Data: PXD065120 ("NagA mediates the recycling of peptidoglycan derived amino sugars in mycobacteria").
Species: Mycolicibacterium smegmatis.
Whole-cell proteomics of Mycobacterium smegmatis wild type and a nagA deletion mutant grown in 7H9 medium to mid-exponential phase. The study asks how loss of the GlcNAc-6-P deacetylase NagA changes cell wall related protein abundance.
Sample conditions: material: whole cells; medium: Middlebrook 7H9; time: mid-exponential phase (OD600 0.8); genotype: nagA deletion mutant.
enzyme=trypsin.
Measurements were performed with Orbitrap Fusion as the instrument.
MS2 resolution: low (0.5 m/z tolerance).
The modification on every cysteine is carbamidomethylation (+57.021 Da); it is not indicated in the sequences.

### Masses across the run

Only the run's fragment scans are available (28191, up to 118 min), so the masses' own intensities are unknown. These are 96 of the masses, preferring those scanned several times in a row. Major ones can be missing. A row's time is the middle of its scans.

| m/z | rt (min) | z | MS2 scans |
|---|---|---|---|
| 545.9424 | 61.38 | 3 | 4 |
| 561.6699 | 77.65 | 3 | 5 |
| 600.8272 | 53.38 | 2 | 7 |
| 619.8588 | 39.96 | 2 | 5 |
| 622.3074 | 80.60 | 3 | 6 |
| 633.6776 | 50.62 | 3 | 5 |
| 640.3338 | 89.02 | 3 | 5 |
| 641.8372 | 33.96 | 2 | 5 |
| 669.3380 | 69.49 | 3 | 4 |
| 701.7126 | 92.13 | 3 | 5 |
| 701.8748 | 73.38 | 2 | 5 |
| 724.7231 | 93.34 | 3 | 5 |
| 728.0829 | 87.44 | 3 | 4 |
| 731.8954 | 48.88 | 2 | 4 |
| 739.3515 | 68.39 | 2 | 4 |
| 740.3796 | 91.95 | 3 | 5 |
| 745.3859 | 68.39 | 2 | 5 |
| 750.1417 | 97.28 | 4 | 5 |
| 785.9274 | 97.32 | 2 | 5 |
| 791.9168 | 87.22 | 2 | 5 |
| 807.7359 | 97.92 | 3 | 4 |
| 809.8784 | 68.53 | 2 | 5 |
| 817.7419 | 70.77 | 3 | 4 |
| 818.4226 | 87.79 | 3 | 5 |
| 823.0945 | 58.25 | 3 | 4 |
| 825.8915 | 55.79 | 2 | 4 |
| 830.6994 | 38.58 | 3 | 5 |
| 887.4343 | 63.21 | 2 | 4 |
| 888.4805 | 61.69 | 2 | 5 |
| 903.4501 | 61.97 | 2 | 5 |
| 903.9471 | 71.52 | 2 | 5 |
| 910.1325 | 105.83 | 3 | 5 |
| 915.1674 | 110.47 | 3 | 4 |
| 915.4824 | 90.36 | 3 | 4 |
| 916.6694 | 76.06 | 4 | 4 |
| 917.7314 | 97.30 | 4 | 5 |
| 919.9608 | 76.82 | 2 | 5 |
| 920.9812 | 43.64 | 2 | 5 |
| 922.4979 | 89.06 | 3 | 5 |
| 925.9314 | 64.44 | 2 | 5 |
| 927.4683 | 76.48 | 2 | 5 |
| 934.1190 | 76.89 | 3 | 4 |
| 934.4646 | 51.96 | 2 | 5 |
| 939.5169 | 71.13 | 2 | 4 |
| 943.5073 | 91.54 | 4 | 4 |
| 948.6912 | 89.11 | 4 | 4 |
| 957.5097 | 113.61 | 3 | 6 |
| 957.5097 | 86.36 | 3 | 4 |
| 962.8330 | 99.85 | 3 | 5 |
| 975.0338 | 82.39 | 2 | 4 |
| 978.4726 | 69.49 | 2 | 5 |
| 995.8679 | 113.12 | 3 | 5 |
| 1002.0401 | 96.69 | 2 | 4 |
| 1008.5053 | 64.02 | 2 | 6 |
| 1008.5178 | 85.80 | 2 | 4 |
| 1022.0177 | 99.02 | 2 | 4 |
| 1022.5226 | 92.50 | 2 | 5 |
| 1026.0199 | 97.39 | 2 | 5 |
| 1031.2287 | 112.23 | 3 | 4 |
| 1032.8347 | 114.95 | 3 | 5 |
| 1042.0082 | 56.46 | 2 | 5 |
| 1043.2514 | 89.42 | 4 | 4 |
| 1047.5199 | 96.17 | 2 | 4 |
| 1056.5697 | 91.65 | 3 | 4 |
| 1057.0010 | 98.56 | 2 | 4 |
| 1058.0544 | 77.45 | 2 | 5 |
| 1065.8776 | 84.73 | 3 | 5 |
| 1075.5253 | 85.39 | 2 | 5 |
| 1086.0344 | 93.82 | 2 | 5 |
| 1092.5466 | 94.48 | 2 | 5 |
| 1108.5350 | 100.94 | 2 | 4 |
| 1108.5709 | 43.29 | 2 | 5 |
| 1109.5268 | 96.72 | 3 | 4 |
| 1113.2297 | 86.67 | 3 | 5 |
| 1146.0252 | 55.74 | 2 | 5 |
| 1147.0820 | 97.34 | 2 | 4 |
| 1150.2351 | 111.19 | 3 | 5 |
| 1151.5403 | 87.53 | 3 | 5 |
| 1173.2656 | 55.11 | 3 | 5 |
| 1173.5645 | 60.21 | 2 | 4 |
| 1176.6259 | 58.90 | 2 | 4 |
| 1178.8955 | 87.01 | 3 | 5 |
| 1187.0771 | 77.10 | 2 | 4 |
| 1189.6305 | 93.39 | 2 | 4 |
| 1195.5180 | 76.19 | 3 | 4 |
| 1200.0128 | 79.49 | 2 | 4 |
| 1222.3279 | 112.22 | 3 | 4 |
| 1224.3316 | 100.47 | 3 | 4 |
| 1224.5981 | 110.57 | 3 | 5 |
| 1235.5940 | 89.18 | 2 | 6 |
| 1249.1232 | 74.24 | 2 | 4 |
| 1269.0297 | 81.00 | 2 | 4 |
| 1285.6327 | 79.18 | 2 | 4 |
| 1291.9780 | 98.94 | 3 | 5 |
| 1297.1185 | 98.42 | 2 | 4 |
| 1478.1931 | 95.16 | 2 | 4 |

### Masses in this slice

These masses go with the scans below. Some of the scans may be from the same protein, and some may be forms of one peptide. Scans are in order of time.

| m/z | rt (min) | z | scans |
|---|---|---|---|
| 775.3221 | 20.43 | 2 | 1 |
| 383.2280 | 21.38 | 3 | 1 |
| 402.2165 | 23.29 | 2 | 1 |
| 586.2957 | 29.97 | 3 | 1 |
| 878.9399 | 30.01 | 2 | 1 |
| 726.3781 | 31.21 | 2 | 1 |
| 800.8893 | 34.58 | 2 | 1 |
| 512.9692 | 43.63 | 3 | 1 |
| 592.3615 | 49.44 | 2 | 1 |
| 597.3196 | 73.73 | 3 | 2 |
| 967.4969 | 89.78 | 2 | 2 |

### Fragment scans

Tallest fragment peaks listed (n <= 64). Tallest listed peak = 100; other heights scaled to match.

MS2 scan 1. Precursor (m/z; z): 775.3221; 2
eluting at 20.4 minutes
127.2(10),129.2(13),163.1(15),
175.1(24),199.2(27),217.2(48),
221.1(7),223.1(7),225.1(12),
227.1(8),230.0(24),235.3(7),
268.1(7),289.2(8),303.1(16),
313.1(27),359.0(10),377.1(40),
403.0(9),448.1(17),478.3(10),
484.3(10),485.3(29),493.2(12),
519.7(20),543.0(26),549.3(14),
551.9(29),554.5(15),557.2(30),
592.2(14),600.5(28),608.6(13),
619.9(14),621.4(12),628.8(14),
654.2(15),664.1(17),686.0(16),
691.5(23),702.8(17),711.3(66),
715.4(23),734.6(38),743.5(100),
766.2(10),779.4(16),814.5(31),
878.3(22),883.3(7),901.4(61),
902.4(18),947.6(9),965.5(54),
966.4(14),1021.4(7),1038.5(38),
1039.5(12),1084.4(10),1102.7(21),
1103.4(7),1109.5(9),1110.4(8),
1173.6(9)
Peak identities:
y1 +R 175.1
y2 +Q 303.1
y4 +M[Oxidation]V 549.3
y6 +DD 779.4
y7 +V 878.3
y8 +S 965.5
y9(2+) +H 551.9
y10 +A 1173.6
b2 +DN 230.0
b3 +M[Oxidation] 377.1
b4 +A 448.1
b3-18 359.0
b6-18 654.2
a5 557.2
precursor-18(2+) 766.2
y8+i 966.4
Assignment: DNM[Oxidation]AHSVDDM[Oxidation]VQR
Match probability: 0.99
Protein: Protein translocase subunit SecA 1 (secA1, P71533)

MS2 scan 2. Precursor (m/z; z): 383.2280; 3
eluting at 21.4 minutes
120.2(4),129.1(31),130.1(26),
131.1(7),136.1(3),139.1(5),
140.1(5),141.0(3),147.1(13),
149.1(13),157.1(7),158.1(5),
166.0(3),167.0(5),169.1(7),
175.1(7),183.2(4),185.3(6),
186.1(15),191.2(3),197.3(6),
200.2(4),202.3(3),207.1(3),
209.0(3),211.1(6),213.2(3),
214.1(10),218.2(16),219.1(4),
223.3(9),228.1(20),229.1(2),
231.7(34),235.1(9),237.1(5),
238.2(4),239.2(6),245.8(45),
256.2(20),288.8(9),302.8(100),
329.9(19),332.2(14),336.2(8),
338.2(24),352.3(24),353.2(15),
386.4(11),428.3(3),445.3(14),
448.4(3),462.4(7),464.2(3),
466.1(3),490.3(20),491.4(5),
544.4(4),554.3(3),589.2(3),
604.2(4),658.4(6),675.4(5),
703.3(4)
Peak identities:
y1 +K 147.1
y2 +A 218.2
y3 +N 332.2
y4 +L 445.3
y4(2+) 223.3
y5 +V 544.4
y6 +N 658.4
y6(2+) 329.9
b2 +RV 256.2
b4 +PH 490.3
b4(2+) 245.8
b5 +N 604.2
b5(2+) 302.8
b6 +V 703.3
b6(2+) 352.3
y2-18 200.2
y4-17 428.3
b2-17 239.2
b3-17 336.2
a2 228.1
a1 or y1-18 129.1
b4+i 491.4
Assignment: RVPHNVLNAK
Match probability: 0.99
Protein: Protein translocase subunit SecA 1 (secA1, P71533)

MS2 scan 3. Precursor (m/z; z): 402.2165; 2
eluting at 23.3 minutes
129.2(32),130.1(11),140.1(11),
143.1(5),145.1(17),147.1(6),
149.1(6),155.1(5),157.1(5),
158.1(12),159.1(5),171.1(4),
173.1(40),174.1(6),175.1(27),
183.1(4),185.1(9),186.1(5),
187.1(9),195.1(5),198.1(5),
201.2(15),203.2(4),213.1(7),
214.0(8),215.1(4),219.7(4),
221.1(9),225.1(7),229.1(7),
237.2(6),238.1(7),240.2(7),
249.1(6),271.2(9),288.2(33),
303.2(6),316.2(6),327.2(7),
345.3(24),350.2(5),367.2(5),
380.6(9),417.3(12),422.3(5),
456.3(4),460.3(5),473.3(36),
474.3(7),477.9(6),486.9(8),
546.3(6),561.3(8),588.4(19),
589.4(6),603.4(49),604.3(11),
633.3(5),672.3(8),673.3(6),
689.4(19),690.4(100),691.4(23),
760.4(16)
Peak identities:
y1 +R 175.1
y2 +I 288.2
y3 +E 417.3
y4 +E 546.3
y5 +G 603.4
y6 +S 690.4
b2 +LS 201.2
y1-18 157.1
y1-17 158.1
y2-17 271.2
y6-18 672.3
b2-18 183.1
b3-18 240.2
a2 173.1
y5+i 604.3
y6+i 691.4
Assignment: LSGEEIR
Match probability: 0.85
Protein: Adenosine kinase (MSMEG_4270, A0R059)

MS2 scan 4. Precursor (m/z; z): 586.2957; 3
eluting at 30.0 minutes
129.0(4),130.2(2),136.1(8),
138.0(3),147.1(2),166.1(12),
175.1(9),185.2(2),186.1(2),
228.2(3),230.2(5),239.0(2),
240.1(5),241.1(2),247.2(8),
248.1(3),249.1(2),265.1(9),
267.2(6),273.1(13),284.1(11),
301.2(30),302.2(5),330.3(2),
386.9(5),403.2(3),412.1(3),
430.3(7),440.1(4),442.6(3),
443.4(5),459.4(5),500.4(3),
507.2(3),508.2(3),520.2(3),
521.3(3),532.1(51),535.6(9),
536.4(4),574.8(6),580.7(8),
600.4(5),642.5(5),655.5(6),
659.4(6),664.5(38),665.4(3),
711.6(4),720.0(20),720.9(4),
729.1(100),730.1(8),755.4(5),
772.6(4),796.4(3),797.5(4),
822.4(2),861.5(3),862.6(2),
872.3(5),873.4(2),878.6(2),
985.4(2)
Peak identities:
y1 +R 175.1
y2(2+) +R 166.1
y4 +AG 459.4
y6 +AE 659.4
y7 +I 772.6
y7(2+) 386.9
y9(2+) +NI 500.4
y11(2+) +EA 600.4
y12(2+) +Q 664.5
y13(2+) +E 729.1
y14(2+) +H 797.5
y14(3+) 532.1
b2 +YH 301.2
b3 +E 430.3
b7 872.3
b8 +I 985.4
y13-18(2+) 720.0
b2-17 284.1
a2 273.1
precursor-18(3+) 580.7
b7+i 873.4
Assignment: YHEQEANIIAEAGRR
Match probability: 0.99
Protein: Protein translocase subunit SecA 1 (secA1, P71533)

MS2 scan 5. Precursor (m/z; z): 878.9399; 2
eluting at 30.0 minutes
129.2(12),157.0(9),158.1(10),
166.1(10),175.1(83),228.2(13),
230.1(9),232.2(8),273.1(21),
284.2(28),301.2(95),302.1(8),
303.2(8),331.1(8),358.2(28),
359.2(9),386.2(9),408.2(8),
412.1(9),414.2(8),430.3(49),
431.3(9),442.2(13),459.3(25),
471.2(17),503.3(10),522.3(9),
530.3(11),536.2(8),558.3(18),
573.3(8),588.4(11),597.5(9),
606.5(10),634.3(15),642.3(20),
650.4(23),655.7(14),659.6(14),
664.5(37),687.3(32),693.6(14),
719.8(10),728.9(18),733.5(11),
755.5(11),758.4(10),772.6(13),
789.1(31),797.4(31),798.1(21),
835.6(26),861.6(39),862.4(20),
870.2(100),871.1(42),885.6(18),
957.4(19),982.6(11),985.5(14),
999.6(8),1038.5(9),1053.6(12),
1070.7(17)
Same neutral mass as scan 4, at another charge and at about the same time. Recurring here: that scan's b3, b8, y1, y4, y7, y12(2+), y13(2+) and y14(2+).
Peak identities:
y1 +R 175.1
y2 +R 331.1
y4 +AG 459.3
y5 +E 588.4
y7 +IA 772.6
y8 +I 885.6
y9 +N 999.6
y10 +A 1070.7
y12(2+) +QE 664.5
y13(2+) +E 728.9
y14(2+) +H 797.4
b2 +YH 301.2
b3 +E 430.3
b4 +Q 558.3
b5 +E 687.3
b6 +A 758.4
b8 +NI 985.5
y1-17 158.1
y7-17 755.5
y9-17 982.6
y10-17 1053.6
b3-18 412.1
a2 273.1
a4 530.3
precursor-18(2+) 870.2
b3+i 431.3
Assignment: YHEQEANIIAEAGRR
Match probability: 0.99
Protein: Protein translocase subunit SecA 1 (secA1, P71533)

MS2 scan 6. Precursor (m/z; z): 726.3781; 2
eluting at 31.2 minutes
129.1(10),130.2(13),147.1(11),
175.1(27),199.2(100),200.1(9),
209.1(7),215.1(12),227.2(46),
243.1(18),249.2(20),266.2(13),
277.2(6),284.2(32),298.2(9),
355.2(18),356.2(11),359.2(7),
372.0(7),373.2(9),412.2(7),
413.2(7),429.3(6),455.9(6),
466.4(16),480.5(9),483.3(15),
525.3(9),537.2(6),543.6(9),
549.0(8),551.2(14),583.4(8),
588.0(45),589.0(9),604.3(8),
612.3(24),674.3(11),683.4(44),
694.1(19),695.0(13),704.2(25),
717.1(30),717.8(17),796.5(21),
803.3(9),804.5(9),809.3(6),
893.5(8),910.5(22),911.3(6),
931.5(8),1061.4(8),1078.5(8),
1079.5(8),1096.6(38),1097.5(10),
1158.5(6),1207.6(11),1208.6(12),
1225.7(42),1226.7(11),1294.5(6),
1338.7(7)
Peak identities:
y1 +K 147.1
y2 +H 284.2
y3 +A 355.2
y4 +Q 483.3
y5 +E 612.3
y6 +A 683.4
y7 +L 796.5
y8 +N 910.5
y8(2+) 455.9
y10 +GE 1096.6
y10(2+) 549.0
y11 +E 1225.7
y12 +L 1338.7
b2 +IL 227.2
b3 +E 356.2
b4 +G 413.2
y1-18 129.1
y1-17 130.2
y2-18 266.2
y8-17 893.5
y10-18 1078.5
y11-18 1207.6
y11-17 1208.6
y11-18(2+) 604.3
b2-18 209.1
b5-17 525.3
a2 199.2
precursor-18(2+) 717.1
y8+i 911.3
y11+i 1226.7
Assignment: ILEGENLAEQAHK
Match probability: 0.99
Protein: Protein translocase subunit SecA 1 (secA1, P71533)

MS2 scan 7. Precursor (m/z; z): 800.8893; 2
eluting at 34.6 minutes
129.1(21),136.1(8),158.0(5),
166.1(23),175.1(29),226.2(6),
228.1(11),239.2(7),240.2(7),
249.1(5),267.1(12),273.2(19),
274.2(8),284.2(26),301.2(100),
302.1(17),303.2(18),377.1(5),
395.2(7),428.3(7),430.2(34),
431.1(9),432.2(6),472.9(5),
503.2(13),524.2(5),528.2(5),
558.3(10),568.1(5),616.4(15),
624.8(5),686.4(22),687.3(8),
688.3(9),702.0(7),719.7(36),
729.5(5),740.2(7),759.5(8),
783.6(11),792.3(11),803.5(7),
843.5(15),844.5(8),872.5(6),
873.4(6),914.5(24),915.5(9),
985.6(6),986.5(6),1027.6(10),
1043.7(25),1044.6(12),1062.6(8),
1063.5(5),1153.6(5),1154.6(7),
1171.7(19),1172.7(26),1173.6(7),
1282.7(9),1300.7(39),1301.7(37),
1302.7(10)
Relative to scan 5, the neutral mass is about 156.10 Da lighter. Recurring here: scan 5's b2, b3, b4, b5, b8 and y1. Shifted by that mass: that scan's y4 to 303.2 (y3 here), y7 to 616.4 (y6 here), y8 to 729.5 (y7 here), y9 to 843.5 (y8 here), y10 to 914.5 (y9 here).
Peak identities:
y1 +R 175.1
y3 +AG 303.2
y5 +AE 503.2
y6 +I 616.4
y7 +I 729.5
y8 +N 843.5
y9 +A 914.5
y10 +E 1043.7
y11 +Q 1171.7
y12 +E 1300.7
y13(2+) +H 719.7
b2 +YH 301.2
b3 +E 430.2
b4 +Q 558.3
b5 +E 687.3
b7 +AN 872.5
b8 +I 985.6
y1-17 158.0
y11-18 1153.6
y11-17 1154.6
y12-18 1282.7
b2-17 284.2
a2 273.2
b3+i 431.1
y9+i 915.5
y10+i 1044.6
y12+i 1301.7
Assignment: YHEQEANIIAEAGR
Match probability: 0.99
Protein: Protein translocase subunit SecA 1 (secA1, P71533)

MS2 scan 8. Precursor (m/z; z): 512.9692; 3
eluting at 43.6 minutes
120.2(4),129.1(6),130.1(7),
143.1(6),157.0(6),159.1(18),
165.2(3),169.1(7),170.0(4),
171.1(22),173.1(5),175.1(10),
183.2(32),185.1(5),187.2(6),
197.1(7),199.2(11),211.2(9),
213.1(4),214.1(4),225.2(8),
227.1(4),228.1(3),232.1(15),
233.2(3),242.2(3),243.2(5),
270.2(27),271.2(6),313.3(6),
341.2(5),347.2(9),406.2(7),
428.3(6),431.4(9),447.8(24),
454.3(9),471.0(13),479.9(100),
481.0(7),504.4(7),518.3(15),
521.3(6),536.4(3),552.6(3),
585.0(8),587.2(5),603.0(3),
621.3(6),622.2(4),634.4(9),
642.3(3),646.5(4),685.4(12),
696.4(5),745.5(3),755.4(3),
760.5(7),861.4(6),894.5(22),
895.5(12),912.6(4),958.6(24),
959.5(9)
Peak identities:
y1 +R 175.1
y3(2+) +M[Oxidation]V 211.2
y4 +P 518.3
y5 +K 646.5
y6 +N 760.5
y7 +T 861.4
y7(2+) 431.4
y8 +P 958.6
y8(2+) 479.9
y9(2+) +I 536.4
y10(2+) +P 585.0
y11(2+) +V 634.4
b2 +LG 171.1
b3 +V 270.2
a2 143.1
a3 242.2
y8+i 959.5
Assignment: LGVVPIPTNKPM[Oxidation]VR
Match probability: 0.99
Protein: Protein translocase subunit SecA 1 (secA1, P71533)

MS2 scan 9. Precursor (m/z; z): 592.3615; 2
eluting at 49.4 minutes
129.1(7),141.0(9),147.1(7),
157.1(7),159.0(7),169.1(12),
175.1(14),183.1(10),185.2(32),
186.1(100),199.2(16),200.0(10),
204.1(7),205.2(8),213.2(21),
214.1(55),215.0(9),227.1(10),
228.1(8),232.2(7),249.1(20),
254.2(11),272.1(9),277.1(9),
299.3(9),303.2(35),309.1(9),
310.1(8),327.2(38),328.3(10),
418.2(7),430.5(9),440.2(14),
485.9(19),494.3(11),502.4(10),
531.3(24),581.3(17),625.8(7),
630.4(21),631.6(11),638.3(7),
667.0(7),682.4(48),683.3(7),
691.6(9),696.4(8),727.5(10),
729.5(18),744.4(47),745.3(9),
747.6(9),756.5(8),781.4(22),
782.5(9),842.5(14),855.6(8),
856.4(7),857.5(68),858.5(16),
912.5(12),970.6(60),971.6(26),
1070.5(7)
Peak identities:
y1 +K 147.1
y2 +R 303.2
y3 +D 418.2
y4 +I 531.3
y5 +V 630.4
y6 +N 744.4
y7 +L 857.5
y8 +L 970.6
y8(2+) 485.9
b2 +NV 214.1
b3 +L 327.2
b4 +L 440.2
y1-18 129.1
b3-18 309.1
a2 186.1
a3 299.3
y5+i 631.6
y6+i 745.3
y7+i 858.5
y8+i 971.6
Assignment: NVLLNVIDRK
Match probability: 0.99
Protein: Protein translocase subunit SecA 1 (secA1, P71533)

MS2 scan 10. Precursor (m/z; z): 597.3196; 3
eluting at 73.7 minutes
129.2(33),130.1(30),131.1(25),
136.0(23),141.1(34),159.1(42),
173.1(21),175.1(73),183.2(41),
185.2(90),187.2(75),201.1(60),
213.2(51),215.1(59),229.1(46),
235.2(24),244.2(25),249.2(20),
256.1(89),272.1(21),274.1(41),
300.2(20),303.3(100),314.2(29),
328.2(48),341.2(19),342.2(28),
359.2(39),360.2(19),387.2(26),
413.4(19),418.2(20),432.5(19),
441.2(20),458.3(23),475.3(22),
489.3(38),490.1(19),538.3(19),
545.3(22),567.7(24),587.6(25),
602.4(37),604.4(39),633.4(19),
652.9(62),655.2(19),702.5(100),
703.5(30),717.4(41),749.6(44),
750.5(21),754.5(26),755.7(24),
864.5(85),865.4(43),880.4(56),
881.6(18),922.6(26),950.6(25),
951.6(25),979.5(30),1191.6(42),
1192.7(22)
Peak identities:
y1 +R 175.1
y2 +K 303.3
y3 +D 418.2
y4 +A 489.3
y5 +L 602.4
y6 +F 749.6
y7 +D 864.5
y10(2+) +GNV 567.7
y11 +G 1191.6
y12(2+) +L 652.9
y13(2+) +V 702.5
b2 +GT 159.1
b3 +D 274.1
b4 +I 387.2
b6(2+) +VL 300.2
b2-18 141.1
a5 458.3
y6+i 750.5
y7+i 865.4
y11+i 1192.7
Assignment: GTDIVLGGNVDFLADKR
Match probability: 0.99
Protein: Protein translocase subunit SecA 1 (secA1, P71533)

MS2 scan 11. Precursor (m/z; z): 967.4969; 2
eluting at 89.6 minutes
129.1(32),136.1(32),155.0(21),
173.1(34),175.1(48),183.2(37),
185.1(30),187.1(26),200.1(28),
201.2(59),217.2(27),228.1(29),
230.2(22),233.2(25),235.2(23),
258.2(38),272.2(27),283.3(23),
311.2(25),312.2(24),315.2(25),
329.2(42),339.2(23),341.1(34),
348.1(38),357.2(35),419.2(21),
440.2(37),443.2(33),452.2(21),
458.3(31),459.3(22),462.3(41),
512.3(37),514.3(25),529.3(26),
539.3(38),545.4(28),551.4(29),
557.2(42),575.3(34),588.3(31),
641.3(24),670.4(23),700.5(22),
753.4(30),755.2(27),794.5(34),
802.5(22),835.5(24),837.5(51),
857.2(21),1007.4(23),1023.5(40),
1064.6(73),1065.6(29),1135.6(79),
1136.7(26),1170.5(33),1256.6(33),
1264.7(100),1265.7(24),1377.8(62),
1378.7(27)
Peak identities:
y1 +R 175.1
y4 +GTE 462.3
y5 +L 575.3
y7 +YV 837.5
y10 +GGL 1064.6
y11 +A 1135.6
y12 +E 1264.7
y13 +I 1377.8
b2 +EA 201.2
b4 +EQ 458.3
b5 +V 557.2
b6 +I 670.4
b2-18 183.2
b4-18 440.2
b5-18 539.3
a2 173.1
a5 529.3
Imm-Y 136.1
y10+i 1065.6
y11+i 1136.7
y12+i 1265.7
y13+i 1378.7
Assignment: EAEQVIEAGGLYVLGTER
Match probability: 0.99
Protein: Protein translocase subunit SecA 1 (secA1, P71533)

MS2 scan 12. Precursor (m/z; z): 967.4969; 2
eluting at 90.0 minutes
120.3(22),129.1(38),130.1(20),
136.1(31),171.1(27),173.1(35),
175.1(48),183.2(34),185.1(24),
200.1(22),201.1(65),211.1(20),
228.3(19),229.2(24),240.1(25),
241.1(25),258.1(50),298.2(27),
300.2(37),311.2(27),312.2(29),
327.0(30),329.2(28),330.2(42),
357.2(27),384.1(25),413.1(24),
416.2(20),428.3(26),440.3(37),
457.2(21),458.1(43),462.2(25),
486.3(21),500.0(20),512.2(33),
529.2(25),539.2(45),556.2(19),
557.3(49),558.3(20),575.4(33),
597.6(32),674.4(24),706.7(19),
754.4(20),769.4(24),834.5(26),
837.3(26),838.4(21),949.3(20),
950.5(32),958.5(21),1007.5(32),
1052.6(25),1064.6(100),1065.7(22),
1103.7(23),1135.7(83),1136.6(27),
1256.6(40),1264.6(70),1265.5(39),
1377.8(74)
The same precursor as scan 11 and at about the same time. Recurring here: that scan's y1, y4, y5, y7, y10, y11, y12 and y13.
Peak identities:
y1 +R 175.1
y4 +GTE 462.2
y5 +L 575.4
y6 +V 674.4
y7 +Y 837.3
y8 +L 950.5
y9 +G 1007.5
y10 +G 1064.6
y11 +A 1135.7
y12 +E 1264.6
y13 +I 1377.8
b2 +EA 201.1
b3 +E 330.2
b4 +Q 458.1
b5 +V 557.3
b2-18 183.2
b3-18 312.2
b5-18 539.2
a2 173.1
a5 529.2
precursor-18(2+) 958.5
Imm-Y 136.1
y10+i 1065.7
y11+i 1136.6
y12+i 1265.5
Assignment: EAEQVIEAGGLYVLGTER
Match probability: 0.99
Protein: Protein translocase subunit SecA 1 (secA1, P71533)

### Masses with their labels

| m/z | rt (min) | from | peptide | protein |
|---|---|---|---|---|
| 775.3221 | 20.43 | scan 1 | DNM[Oxidation]AHSVDDM[Oxidation]VQR | secA1 |
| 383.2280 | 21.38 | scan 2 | RVPHNVLNAK | secA1 |
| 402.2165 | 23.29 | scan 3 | LSGEEIR | Adenosine kinase (A0R059) |
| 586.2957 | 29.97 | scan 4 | YHEQEANIIAEAGRR | secA1 |
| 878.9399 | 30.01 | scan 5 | YHEQEANIIAEAGRR | secA1 |
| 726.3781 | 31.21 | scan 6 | ILEGENLAEQAHK | secA1 |
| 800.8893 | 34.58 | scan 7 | YHEQEANIIAEAGR | secA1 |
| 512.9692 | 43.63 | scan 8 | LGVVPIPTNKPM[Oxidation]VR | secA1 |
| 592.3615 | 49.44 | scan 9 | NVLLNVIDRK | secA1 |
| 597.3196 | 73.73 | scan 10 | GTDIVLGGNVDFLADKR | secA1 |
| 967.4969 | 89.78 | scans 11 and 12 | EAEQVIEAGGLYVLGTER | secA1 |

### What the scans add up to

- Scans 1, 2, 4, 5, 6, 7, 8, 9, 10, 11 and 12: 9 peptides of Protein translocase subunit SecA 1 (secA1, P71533). These scans cover residues 185-197, 385-398, 451-475, 488-504, 537-554, 659-671 and 766-775 of its 953 residues.